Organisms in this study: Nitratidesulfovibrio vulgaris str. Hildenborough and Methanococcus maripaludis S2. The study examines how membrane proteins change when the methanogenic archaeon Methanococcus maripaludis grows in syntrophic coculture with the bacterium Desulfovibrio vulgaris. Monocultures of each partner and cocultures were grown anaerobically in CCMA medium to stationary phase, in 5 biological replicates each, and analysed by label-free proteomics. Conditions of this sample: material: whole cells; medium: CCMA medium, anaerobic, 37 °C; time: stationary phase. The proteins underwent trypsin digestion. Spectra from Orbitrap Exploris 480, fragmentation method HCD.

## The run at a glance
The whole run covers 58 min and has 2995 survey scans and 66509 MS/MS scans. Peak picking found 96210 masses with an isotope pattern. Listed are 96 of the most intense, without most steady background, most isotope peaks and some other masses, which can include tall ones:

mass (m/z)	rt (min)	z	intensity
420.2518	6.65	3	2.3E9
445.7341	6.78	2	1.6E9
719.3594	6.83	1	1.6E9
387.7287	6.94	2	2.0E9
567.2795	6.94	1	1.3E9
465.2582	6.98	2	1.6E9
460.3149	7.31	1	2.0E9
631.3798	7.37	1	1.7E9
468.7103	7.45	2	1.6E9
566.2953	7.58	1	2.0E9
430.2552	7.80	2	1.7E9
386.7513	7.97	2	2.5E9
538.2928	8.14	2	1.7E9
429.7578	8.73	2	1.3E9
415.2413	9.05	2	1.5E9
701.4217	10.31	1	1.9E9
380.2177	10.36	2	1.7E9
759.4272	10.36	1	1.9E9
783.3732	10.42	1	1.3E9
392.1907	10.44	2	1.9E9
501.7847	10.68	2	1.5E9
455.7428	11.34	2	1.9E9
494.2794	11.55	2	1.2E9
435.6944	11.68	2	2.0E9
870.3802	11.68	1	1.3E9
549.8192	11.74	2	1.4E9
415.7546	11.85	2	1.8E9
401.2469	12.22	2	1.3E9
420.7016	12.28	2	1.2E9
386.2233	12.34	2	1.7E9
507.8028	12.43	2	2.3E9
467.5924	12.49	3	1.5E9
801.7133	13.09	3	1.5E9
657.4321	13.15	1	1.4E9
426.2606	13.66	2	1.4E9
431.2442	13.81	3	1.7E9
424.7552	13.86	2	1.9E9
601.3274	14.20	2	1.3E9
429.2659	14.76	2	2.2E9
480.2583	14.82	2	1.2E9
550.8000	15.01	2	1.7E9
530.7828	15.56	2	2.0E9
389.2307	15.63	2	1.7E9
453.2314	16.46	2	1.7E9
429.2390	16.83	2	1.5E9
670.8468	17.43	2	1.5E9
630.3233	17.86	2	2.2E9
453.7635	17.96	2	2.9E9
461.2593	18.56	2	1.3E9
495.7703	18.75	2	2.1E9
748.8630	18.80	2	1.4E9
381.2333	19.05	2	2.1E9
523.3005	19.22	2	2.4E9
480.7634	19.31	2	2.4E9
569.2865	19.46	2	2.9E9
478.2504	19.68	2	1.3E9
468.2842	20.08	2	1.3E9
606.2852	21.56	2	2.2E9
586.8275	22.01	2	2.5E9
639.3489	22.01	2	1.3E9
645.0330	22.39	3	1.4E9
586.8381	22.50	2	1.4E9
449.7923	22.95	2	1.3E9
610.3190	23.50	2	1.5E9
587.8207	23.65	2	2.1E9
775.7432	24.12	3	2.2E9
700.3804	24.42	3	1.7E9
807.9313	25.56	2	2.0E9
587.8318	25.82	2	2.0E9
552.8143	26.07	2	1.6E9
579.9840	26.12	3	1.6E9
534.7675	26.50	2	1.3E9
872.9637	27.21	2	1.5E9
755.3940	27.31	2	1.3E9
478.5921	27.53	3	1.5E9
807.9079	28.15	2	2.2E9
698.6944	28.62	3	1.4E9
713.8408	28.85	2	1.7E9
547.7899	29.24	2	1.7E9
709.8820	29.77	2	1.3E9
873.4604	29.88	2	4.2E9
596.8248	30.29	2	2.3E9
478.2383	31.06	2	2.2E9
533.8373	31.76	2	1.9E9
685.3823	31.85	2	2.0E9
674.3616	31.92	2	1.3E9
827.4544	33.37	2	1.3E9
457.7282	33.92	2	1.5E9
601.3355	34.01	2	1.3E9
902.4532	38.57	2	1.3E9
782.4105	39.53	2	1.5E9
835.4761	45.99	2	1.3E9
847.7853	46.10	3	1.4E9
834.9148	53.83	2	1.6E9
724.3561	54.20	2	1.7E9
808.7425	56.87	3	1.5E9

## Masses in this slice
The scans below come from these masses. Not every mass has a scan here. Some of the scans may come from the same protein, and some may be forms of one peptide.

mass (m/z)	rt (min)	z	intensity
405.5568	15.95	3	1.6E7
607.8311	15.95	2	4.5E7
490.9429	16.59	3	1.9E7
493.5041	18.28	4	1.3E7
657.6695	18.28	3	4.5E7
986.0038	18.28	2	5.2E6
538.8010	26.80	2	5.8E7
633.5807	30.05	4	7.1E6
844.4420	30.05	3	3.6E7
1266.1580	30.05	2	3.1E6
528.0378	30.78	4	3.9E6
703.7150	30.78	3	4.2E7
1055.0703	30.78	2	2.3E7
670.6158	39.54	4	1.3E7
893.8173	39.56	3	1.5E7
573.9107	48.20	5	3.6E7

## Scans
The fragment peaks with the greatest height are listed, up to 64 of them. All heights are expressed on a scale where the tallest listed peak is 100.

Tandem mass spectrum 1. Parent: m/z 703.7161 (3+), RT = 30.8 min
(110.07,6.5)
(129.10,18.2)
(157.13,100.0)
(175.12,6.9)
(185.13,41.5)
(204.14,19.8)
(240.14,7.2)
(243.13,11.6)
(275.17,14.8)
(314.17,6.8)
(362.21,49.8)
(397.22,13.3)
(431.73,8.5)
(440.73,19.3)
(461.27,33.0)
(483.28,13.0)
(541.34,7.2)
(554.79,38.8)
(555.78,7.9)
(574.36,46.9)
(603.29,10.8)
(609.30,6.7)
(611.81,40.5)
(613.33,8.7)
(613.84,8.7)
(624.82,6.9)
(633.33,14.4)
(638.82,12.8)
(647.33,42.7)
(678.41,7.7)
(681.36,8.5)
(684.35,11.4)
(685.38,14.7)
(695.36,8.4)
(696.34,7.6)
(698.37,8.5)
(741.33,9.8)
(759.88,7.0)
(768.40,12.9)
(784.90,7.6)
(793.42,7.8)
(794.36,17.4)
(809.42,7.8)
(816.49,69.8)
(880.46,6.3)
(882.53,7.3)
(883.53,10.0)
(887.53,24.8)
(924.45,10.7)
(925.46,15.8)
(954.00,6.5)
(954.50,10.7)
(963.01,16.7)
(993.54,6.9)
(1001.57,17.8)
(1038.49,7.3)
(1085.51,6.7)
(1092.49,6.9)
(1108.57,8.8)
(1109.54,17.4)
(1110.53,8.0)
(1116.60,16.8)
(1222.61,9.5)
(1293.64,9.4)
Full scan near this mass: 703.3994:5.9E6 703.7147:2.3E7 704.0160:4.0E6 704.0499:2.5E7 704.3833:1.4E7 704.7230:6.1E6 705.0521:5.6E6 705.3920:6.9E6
Annotated peaks:
y2 204.14
y3 275.17
y4 362.21
y5 461.27
y6 574.36
y8 816.49
y9 887.53
y10 1001.57
y11 1116.60
y15++ 784.90
y18++ 963.01
b2 185.13
b3 314.17
b5 541.34
b7 793.42
b7++ 397.22
b8 880.46
b8++ 440.73
b9 993.54
b10 1108.57
b10++ 554.79
b11 1222.61
b11++ 611.81
b12 1293.64
b12++ 647.33
b14++ 768.40
y1-H2O 129.10
y18-H2O++ 954.00
y18-NH3++ 954.50
b8-H2O++ 431.73
b11-NH3++ 603.29
b12-NH3++ 638.82
b13-NH3++ 695.36
b14-NH3++ 759.88
a2 157.13
internal IE 243.13
imm. H 110.07
ID: AIEKVHDSLDNALELVSAGK - firm
Protein: Periplasmic chaperone PpiD (DVU_1065, Q72D64, Nitratidesulfovibrio vulgaris)

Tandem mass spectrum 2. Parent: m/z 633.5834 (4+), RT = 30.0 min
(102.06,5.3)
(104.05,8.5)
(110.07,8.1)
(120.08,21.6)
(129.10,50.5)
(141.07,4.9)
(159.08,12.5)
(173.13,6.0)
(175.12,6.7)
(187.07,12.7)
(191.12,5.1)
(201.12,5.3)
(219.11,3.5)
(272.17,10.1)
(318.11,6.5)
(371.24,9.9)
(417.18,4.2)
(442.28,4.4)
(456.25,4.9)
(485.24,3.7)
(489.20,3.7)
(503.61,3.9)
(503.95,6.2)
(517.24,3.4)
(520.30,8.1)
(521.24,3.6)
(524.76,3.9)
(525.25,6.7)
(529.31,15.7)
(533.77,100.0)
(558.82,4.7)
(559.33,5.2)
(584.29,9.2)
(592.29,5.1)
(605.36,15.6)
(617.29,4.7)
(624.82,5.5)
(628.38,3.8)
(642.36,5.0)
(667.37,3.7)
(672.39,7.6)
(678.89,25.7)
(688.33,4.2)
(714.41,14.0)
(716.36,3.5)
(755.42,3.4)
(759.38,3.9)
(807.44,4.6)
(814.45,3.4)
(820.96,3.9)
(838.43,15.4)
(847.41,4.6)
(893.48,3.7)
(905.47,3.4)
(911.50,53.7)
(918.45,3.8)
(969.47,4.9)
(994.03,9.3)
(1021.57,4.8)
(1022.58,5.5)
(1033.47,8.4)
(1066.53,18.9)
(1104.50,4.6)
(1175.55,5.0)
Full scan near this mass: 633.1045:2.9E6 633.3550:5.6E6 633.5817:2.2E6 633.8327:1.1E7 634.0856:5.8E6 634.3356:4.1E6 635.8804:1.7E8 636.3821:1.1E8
Annotated peaks:
y1 175.12
y3 371.24
y4 442.28
y5 529.31
y6 628.38
y8 814.45
y9 911.50
y9++ 456.25
y10++ 520.30
y12++ 605.36
y13++ 678.89
y14++ 714.41
y16++ 807.44
y19++ 994.03
b2 187.07
b3 318.11
b4 417.18
b8 918.45
b9 1033.47
b9++ 517.24
b10 1104.50
b11 1175.55
y9-H2O 893.48
y10-H2O 1021.57
a2 159.08
internal AF-CO 191.12
internal AF 219.11
internal PFED 489.20
imm. E 102.06
imm. M 104.05
imm. F 120.08
y10-H2O iso1 1022.58
ID: GEMVKPFEDAAFGLKPGEVSAPVR - firm
Protein: Periplasmic chaperone PpiD (DVU_1065, Q72D64, Nitratidesulfovibrio vulgaris)

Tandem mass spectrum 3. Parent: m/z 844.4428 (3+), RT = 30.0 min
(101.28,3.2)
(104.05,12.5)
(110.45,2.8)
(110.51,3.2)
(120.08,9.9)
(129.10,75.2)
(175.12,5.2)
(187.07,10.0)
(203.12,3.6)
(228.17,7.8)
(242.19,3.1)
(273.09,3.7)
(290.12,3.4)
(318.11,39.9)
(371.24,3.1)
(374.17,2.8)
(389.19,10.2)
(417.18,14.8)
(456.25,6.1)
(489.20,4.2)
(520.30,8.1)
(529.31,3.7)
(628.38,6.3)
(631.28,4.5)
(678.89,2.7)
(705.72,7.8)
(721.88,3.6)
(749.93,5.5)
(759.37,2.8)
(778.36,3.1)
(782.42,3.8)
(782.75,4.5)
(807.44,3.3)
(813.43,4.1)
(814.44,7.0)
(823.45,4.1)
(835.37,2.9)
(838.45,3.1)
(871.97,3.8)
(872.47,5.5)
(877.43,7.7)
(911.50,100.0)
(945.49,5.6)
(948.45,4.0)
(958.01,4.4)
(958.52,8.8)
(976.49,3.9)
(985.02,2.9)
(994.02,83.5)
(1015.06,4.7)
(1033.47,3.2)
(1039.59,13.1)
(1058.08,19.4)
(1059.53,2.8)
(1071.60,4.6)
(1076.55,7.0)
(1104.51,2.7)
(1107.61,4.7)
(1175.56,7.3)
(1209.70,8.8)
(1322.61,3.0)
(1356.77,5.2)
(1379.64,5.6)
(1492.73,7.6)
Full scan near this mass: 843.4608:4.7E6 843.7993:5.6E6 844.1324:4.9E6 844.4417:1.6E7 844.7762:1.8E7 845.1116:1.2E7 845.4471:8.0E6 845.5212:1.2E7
Same neutral mass as scan 2, in a different charge state and at about the same time. Shared peaks include that scan's y6, y8, y9, y9++, y10++, y13++, y16++ and y19++.
Annotated peaks:
y1 175.12
y3 371.24
y5 529.31
y6 628.38
y8 814.44
y9 911.50
y9++ 456.25
y10 1039.59
y10++ 520.30
y12 1209.70
y13 1356.77
y13++ 678.89
y15++ 749.93
y16++ 807.44
y17++ 871.97
y18++ 945.49
y19++ 994.02
y20++ 1058.08
y21++ 1107.61
y22+++ 782.42
b2 187.07
b3 318.11
b4 417.18
b9 1033.47
b10 1104.51
b11 1175.56
b12 1322.61
b13 1379.64
b14 1492.73
y19-H2O++ 985.02
a3 290.12
a4 389.19
precursor-H2O+++ 838.45
internal VK 228.17
internal LK 242.19
internal PFE 374.17
internal PFED 489.20
internal PFEDAA 631.28
imm. M 104.05
imm. F 120.08
y17++ iso1 872.47
ID: GEMVKPFEDAAFGLKPGEVSAPVR - firm
Protein: Periplasmic chaperone PpiD (DVU_1065, Q72D64, Nitratidesulfovibrio vulgaris)

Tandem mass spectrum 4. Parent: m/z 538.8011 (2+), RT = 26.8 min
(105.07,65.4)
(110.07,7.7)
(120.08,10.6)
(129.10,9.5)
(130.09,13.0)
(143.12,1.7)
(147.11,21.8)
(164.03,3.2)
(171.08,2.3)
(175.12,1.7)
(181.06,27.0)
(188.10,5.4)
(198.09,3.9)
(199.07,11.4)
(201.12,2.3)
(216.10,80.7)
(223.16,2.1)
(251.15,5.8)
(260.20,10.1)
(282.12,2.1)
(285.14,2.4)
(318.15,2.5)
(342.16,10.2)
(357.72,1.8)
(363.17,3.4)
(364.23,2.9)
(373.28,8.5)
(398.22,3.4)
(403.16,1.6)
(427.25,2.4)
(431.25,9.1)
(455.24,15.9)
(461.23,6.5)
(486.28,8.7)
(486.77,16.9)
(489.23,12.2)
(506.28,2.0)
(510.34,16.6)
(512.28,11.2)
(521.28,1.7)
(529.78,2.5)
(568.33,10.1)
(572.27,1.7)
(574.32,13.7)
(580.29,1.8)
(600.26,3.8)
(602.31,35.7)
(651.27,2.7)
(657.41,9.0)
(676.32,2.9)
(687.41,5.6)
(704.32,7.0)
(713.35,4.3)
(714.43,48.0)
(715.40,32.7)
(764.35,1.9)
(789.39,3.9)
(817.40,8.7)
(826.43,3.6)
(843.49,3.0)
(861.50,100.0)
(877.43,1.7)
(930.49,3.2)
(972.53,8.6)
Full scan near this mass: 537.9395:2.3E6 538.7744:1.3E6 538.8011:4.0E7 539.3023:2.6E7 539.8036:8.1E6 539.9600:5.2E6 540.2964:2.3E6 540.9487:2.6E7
Annotated peaks:
y1 147.11
y2 260.20
y3 373.28
y4 510.34
y5 657.41
y6 714.43
y6++ 357.72
y7 861.50
y7++ 431.25
b2 216.10
b3 363.17
b6 704.32
b7 817.40
b8 930.49
y1-H2O 129.10
y1-NH3 130.09
y8-NH3 972.53
y8-NH3++ 486.77
b2-H2O 198.09
b2-NH3 199.07
b4-NH3 403.16
a2 188.10
a6 676.32
internal HL-CO 223.16
internal HL 251.15
internal FH 285.14
internal GFH 342.16
internal HLI 364.23
internal FHL 398.22
internal GFHL 455.24
internal FGFH 489.23
imm. H 110.07
imm. F 120.08
ID: SQFGFHLIK - firm
Protein: Periplasmic chaperone PpiD (DVU_1065, Q72D64, Nitratidesulfovibrio vulgaris)

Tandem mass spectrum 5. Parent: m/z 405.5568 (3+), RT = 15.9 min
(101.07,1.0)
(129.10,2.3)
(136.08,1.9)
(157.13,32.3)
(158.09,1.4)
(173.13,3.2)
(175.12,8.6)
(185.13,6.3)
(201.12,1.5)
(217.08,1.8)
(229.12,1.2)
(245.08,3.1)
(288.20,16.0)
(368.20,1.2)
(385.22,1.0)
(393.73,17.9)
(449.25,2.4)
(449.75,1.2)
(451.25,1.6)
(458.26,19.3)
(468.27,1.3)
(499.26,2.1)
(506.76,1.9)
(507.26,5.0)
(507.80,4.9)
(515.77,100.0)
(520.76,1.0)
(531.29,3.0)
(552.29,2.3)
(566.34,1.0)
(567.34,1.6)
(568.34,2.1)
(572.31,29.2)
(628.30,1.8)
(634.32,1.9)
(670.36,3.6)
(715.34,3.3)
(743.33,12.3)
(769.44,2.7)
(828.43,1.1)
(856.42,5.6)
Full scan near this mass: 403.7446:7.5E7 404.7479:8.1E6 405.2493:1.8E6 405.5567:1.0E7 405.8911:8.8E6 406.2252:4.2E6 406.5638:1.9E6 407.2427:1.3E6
Annotated peaks:
y1 175.12
y2 288.20
y4 531.29
y6++ 393.73
y7++ 458.26
y8++ 515.77
y9++ 572.31
b2 185.13
y1-NH3 158.09
y5-NH3 670.36
y6-NH3 769.44
y6-NH3++ 385.22
y7-H2O++ 449.25
y7-NH3++ 449.75
y8-H2O++ 506.76
y8-NH3++ 507.26
a2 157.13
internal LD-CO 201.12
internal DE-CO 217.08
internal LD 229.12
internal DE 245.08
internal EVRN 499.26
ID: ALDEVRNEIR - firm
Protein: Periplasmic chaperone PpiD (DVU_1065, Q72D64, Nitratidesulfovibrio vulgaris)

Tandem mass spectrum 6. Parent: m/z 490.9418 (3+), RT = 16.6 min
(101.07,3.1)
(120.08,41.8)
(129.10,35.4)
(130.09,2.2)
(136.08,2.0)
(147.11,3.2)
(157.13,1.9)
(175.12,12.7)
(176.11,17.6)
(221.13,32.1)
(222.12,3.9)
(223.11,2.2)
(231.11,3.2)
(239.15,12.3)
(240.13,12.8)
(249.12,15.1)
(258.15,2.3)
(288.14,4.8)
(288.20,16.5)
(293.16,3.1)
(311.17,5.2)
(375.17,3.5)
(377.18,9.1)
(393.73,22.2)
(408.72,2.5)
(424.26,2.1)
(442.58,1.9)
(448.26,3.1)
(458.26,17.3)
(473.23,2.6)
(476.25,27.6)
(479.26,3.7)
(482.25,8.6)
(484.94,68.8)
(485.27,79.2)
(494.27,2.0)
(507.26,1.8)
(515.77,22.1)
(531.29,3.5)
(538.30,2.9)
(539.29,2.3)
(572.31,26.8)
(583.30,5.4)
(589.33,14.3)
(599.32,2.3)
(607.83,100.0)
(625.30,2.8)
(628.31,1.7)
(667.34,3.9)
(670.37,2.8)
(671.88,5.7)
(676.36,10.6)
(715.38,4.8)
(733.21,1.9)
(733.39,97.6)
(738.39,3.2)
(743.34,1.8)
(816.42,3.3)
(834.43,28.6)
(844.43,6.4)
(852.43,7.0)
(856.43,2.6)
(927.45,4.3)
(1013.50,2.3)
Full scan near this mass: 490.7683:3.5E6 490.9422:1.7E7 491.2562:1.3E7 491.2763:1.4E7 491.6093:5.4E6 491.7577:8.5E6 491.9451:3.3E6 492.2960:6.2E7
Against scan 5, the neutral mass is about 256.15 Da heavier. The peaks in common include that scan's y1, y2, y4, y6++, y7++, y8++ and y9++.
Annotated peaks:
y1 175.12
y2 288.20
y4 531.29
y6++ 393.73
y7++ 458.26
y8++ 515.77
y9++ 572.31
y10++ 607.83
y11++ 671.88
y11+++ 448.26
y5-NH3 670.37
y8-NH3 1013.50
y8-NH3++ 507.26
y10-NH3++ 599.32
b2-H2O 239.15
b2-NH3 240.13
b3-NH3 311.17
b4-NH3 424.26
b5-H2O 538.30
b6-H2O 667.34
b10-H2O++ 583.30
a1 101.07
precursor-H2O+++ 484.94
precursor-NH3+++ 485.27
ID: QKALDEVRNEIR - firm
Protein: Periplasmic chaperone PpiD (DVU_1065, Q72D64, Nitratidesulfovibrio vulgaris)
Probably mixed in: FTGSIVSDR, charge 2, m/z 491.26; its peaks: b2 249.12, y3 377.18, y4 476.25, y5 589.33, y6 676.36, y7 733.39, y8 834.43

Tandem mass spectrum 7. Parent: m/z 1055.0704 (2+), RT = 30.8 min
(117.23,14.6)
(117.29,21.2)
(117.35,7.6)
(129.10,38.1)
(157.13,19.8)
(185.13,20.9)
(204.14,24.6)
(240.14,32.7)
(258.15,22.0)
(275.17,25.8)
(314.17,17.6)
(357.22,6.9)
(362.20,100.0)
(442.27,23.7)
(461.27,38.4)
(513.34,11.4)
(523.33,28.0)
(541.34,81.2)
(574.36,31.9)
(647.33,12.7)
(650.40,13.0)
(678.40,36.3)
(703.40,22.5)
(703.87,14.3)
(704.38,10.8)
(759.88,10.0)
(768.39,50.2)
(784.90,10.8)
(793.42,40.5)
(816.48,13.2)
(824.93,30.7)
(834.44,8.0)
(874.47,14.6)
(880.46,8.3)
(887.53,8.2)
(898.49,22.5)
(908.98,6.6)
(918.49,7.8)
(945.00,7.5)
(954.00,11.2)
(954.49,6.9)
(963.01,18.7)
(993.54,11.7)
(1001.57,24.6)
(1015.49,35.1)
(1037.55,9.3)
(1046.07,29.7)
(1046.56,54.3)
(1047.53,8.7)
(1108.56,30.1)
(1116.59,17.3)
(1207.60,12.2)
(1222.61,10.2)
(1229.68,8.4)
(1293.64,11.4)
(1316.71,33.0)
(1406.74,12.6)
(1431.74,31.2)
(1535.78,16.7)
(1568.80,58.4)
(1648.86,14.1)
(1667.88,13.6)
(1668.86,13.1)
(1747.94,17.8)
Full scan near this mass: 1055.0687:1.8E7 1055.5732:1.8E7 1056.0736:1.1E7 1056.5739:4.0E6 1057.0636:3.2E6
The same neutral mass as scan 1, at another charge and at about the same time. Shared peaks include scan 1's y5, y6, y8, y9, y10, y11, y15++ and y18++.
Annotated peaks:
y2 204.14
y3 275.17
y4 362.20
y5 461.27
y6 574.36
y7 703.40
y8 816.48
y9 887.53
y10 1001.57
y11 1116.59
y12 1229.68
y13 1316.71
y14 1431.74
y15 1568.80
y15++ 784.90
y16 1667.88
y16++ 834.44
y17++ 898.49
y18++ 963.01
b2 185.13
b3 314.17
b4 442.27
b5 541.34
b6 678.40
b7 793.42
b8 880.46
b9 993.54
b10 1108.56
b11 1222.61
b12 1293.64
b12++ 647.33
b13 1406.74
b13++ 703.87
b14 1535.78
b14++ 768.39
b15 1648.86
b15++ 824.93
b16 1747.94
b16++ 874.47
y1-H2O 129.10
y3-NH3 258.15
y18-H2O++ 954.00
y18-NH3++ 954.49
b5-H2O 523.33
b14-NH3++ 759.88
b17-H2O++ 908.98
a2 157.13
a5 513.34
a6 650.40
precursor-H2O++ 1046.07
precursor-NH3++ 1046.56
internal EKV 357.22
ID: AIEKVHDSLDNALELVSAGK - firm
Protein: Periplasmic chaperone PpiD (DVU_1065, Q72D64, Nitratidesulfovibrio vulgaris)

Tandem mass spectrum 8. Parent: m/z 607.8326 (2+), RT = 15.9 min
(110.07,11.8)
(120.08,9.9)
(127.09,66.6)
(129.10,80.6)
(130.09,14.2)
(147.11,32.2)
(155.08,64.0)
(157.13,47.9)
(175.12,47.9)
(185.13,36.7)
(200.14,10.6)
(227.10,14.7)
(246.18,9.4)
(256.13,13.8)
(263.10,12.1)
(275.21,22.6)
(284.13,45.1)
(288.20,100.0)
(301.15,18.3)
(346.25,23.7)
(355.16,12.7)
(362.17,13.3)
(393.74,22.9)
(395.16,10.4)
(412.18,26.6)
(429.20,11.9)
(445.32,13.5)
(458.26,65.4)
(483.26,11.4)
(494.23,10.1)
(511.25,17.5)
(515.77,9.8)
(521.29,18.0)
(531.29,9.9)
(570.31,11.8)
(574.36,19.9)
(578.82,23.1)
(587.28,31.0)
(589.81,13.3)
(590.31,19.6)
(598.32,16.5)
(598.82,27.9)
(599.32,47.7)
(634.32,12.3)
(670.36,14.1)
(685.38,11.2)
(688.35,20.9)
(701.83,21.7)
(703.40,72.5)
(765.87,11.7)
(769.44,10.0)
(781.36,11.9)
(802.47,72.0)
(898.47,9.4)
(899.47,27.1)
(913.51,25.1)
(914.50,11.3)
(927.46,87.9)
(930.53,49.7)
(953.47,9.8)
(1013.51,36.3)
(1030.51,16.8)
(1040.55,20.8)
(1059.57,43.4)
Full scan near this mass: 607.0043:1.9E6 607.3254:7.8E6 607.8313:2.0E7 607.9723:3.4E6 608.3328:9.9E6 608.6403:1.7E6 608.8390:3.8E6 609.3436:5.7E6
The same neutral mass as scan 5, at another charge and at about the same time. The peaks in common include scan 5's b2, y1, y2, y4, y6++, y7++ and y8++.
Annotated peaks:
y1 175.12
y2 288.20
y4 531.29
y6++ 393.74
y7++ 458.26
y8++ 515.77
b2 185.13
b4 429.20
b8 927.46
b9 1040.55
y5-NH3 670.36
y6-NH3 769.44
y7-NH3 898.47
y8-NH3 1013.51
a2 157.13
a8 899.47
precursor-H2O++ 598.82
precursor-NH3++ 599.32
ID: ALDEVRNEIR - firm
Protein: Periplasmic chaperone PpiD (DVU_1065, Q72D64, Nitratidesulfovibrio vulgaris)

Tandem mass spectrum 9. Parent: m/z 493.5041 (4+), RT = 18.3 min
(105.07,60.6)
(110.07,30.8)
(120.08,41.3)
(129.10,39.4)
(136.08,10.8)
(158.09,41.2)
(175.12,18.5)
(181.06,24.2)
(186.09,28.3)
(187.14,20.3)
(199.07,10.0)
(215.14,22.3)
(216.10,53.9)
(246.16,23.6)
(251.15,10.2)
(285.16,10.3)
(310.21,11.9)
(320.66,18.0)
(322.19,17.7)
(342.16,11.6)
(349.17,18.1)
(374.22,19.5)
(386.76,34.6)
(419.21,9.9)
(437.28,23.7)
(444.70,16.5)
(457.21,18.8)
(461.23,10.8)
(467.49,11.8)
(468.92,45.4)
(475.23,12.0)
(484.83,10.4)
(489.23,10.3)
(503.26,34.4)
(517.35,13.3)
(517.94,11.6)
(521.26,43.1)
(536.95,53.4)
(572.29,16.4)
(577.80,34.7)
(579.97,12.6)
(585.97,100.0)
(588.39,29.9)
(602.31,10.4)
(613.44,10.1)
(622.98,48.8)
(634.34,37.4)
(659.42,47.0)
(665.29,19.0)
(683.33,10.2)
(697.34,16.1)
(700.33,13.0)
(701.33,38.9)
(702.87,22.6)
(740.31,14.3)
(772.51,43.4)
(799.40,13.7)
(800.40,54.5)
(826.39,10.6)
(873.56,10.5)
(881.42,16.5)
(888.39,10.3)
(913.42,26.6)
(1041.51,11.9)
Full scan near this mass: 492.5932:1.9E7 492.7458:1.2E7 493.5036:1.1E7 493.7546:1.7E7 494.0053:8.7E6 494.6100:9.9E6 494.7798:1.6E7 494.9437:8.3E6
Annotated peaks:
y1 175.12
y3 374.22
y4 503.26
y5++ 320.66
y6 697.34
y6++ 349.17
y8 913.42
y8++ 457.21
y9 1041.51
y9++ 521.26
y10++ 577.80
y11++ 634.34
y12++ 702.87
y12+++ 468.92
y13+++ 517.94
y14+++ 536.95
y15+++ 585.97
b2 216.10
y1-NH3 158.09
b2-NH3 199.07
internal HL 251.15
internal GFH 342.16
internal FGFH 489.23
imm. H 110.07
imm. F 120.08
ID: SQFGFHLIKSEGHEAQR - firm
Protein: Periplasmic chaperone PpiD (DVU_1065, Q72D64, Nitratidesulfovibrio vulgaris)
Probably mixed in: LTLAATLKR, charge 2, m/z 493.82; its peaks: b2 215.14, y4 517.35, y5 588.39, y6 659.42, y8 873.56

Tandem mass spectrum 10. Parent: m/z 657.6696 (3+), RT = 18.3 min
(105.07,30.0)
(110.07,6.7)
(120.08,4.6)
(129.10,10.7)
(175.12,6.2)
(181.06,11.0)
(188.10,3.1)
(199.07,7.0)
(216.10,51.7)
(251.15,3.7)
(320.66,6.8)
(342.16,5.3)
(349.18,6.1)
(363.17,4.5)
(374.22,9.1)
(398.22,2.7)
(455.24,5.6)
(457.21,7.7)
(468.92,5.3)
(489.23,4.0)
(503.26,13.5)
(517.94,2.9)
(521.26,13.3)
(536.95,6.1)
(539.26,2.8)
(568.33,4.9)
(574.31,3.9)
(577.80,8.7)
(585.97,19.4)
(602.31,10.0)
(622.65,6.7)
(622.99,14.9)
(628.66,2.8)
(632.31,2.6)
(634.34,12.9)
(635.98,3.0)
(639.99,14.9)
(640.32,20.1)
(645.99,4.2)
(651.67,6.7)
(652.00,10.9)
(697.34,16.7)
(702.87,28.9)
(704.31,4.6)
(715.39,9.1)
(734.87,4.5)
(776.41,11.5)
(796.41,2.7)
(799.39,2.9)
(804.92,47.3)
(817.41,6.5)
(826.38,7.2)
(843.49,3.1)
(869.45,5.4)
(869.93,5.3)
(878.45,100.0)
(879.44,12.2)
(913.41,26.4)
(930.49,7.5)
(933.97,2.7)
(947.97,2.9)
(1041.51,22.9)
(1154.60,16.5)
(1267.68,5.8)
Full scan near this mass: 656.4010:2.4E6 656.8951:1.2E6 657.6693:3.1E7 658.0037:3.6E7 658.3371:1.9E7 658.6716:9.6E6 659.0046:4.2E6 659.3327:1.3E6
Same neutral mass as scan 9, at another charge and at about the same time. The peaks in common include scan 9's y8++, y9, y9++, y10++, y11++, y12++, y14+++ and y15+++.
Annotated peaks:
y1 175.12
y3 374.22
y4 503.26
y5 640.32
y5++ 320.66
y6 697.34
y6++ 349.18
y7 826.38
y8 913.41
y8++ 457.21
y9 1041.51
y9++ 521.26
y10 1154.60
y10++ 577.80
y11 1267.68
y11++ 634.34
y12++ 702.87
y13++ 776.41
y14++ 804.92
y14+++ 536.95
y15++ 878.45
y15+++ 585.97
y16+++ 628.66
b2 216.10
b3 363.17
b6 704.31
b7 817.41
b8 930.49
b13++ 734.87
b14++ 799.39
y14-NH3++ 796.41
y15-H2O++ 869.45
y16-NH3++ 933.97
b2-NH3 199.07
a2 188.10
precursor-H2O+++ 651.67
precursor-NH3+++ 652.00
internal HL 251.15
internal GFH 342.16
internal FHL 398.22
internal GFHL 455.24
internal FGFH 489.23
imm. H 110.07
imm. F 120.08
ID: SQFGFHLIKSEGHEAQR - firm
Protein: Periplasmic chaperone PpiD (DVU_1065, Q72D64, Nitratidesulfovibrio vulgaris)

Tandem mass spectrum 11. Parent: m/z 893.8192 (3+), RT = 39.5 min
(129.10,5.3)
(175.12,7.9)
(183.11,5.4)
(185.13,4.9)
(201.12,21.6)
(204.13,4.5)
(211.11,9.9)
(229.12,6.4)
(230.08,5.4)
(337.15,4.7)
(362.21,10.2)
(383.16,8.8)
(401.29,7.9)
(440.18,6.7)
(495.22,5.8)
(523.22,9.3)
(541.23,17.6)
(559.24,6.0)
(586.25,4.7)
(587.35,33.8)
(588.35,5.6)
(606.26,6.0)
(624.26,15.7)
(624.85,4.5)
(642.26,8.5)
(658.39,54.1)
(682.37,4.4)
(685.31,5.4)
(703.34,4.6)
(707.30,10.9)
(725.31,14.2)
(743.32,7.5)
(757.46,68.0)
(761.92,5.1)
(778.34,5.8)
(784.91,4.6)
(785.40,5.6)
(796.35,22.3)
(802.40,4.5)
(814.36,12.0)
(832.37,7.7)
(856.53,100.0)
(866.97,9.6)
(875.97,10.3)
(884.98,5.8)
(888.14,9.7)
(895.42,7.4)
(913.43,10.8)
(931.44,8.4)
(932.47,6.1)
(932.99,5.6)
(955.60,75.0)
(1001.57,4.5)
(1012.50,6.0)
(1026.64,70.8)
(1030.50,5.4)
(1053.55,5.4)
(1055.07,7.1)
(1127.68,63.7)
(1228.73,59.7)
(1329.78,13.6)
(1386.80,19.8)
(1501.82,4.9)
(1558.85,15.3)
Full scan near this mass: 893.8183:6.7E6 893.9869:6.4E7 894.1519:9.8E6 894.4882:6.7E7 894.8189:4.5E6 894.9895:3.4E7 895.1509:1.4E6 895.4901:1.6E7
Relative to scan 1, this peptide measures about 570.31 Da heavier. Recurring here: that scan's y2, y4, y10 and y15++. Moved by the same mass, divided by the ion's charge: that scan's b7++ to 682.37 (b12++ here), b12++ to 932.47 (b17++ here), b14++ to 1053.55 (b19++ here).
Annotated peaks:
y2 204.13
y4 362.21
y10 1001.57
y15++ 784.91
y20++ 1055.07
b2 185.13
b11++ 624.85
b12++ 682.37
b17++ 932.47
b19++ 1053.55
y1-H2O 129.10
precursor-NH3+++ 888.14
ID: LAEEKAIEKVHDSLDNALELVSAGK - good
Protein: Periplasmic chaperone PpiD (DVU_1065, Q72D64, Nitratidesulfovibrio vulgaris)
Probably mixed in: EVGDGTTTAVVVAGELLR, charge 2, m/z 893.98; its peaks: y1 175.12, b2 229.12, y3 401.29, b6 559.24, y5 587.35, y6 658.39, y7 757.46, b9 832.37, y8 856.53, b10 931.44, y9 955.60, y10 1026.64, y11 1127.68, y12 1228.73, y13 1329.78, y14 1386.80, y16 1558.85

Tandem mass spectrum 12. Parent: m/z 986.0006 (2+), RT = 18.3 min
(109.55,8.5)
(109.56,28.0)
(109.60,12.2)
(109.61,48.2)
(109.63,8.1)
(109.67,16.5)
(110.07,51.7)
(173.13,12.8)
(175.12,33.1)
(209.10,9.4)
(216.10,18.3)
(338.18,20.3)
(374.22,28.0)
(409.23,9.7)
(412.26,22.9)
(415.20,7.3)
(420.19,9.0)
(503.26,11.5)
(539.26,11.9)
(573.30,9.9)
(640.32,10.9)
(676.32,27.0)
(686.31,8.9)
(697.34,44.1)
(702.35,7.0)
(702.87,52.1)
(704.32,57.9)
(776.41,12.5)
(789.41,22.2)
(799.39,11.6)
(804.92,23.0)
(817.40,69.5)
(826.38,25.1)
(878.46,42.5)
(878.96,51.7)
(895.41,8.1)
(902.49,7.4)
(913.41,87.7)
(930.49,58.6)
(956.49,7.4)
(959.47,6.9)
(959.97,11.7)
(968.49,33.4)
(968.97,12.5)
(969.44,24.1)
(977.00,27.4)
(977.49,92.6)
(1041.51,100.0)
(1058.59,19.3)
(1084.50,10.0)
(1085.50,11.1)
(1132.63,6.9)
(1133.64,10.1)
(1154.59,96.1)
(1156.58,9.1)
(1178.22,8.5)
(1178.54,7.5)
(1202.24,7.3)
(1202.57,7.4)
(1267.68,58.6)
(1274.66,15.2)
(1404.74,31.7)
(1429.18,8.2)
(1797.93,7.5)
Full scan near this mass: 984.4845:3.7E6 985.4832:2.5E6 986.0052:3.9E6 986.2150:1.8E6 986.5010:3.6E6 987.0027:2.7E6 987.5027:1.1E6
The same neutral mass as scan 10, at another charge and at about the same time. Recurring here: that scan's y8, y9, y10, y11, y12++, y13++, y14++ and y15++.
Annotated peaks:
y1 175.12
y3 374.22
y4 503.26
y5 640.32
y6 697.34
y7 826.38
y8 913.41
y9 1041.51
y10 1154.59
y11 1267.68
y12 1404.74
y12++ 702.87
y13++ 776.41
y14++ 804.92
y15++ 878.46
b2 216.10
b4 420.19
b6 704.32
b7 817.40
b8 930.49
b9 1058.59
b11 1274.66
b14++ 799.39
y8-H2O 895.41
b6-H2O 686.31
a6 676.32
a7 789.41
a8 902.49
precursor-H2O++ 977.00
precursor-NH3++ 977.49
imm. H 110.07
y15++ iso1 878.96
ID: SQFGFHLIKSEGHEAQR - firm
Protein: Periplasmic chaperone PpiD (DVU_1065, Q72D64, Nitratidesulfovibrio vulgaris)

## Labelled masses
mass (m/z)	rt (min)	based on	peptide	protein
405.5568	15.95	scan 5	ALDEVRNEIR	Periplasmic chaperone PpiD (Q72D64)
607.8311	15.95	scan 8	ALDEVRNEIR	Periplasmic chaperone PpiD (Q72D64)
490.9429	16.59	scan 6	QKALDEVRNEIR	Periplasmic chaperone PpiD (Q72D64)
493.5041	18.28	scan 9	SQFGFHLIKSEGHEAQR	Periplasmic chaperone PpiD (Q72D64)
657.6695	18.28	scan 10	SQFGFHLIKSEGHEAQR	Periplasmic chaperone PpiD (Q72D64)
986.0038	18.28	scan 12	SQFGFHLIKSEGHEAQR	Periplasmic chaperone PpiD (Q72D64)
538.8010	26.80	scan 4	SQFGFHLIK	Periplasmic chaperone PpiD (Q72D64)
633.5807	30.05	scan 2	GEMVKPFEDAAFGLKPGEVSAPVR	Periplasmic chaperone PpiD (Q72D64)
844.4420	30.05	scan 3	GEMVKPFEDAAFGLKPGEVSAPVR	Periplasmic chaperone PpiD (Q72D64)
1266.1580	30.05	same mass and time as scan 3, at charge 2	GEMVKPFEDAAFGLKPGEVSAPVR	Periplasmic chaperone PpiD (Q72D64)
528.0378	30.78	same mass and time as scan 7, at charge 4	AIEKVHDSLDNALELVSAGK	Periplasmic chaperone PpiD (Q72D64)
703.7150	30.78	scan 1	AIEKVHDSLDNALELVSAGK	Periplasmic chaperone PpiD (Q72D64)
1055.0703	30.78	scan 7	AIEKVHDSLDNALELVSAGK	Periplasmic chaperone PpiD (Q72D64)
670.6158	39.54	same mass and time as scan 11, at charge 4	LAEEKAIEKVHDSLDNALELVSAGK	Periplasmic chaperone PpiD (Q72D64)
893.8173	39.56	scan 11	LAEEKAIEKVHDSLDNALELVSAGK	Periplasmic chaperone PpiD (Q72D64)
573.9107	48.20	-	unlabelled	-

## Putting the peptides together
- Scans 1, 2, 3, 4, 5, 6, 7, 8, 9, 10, 11 and 12: 7 peptides of Periplasmic chaperone PpiD (DVU_1065, Q72D64, Nitratidesulfovibrio vulgaris). These scans cover residues 331-383 and 386-410 of its 629 residues.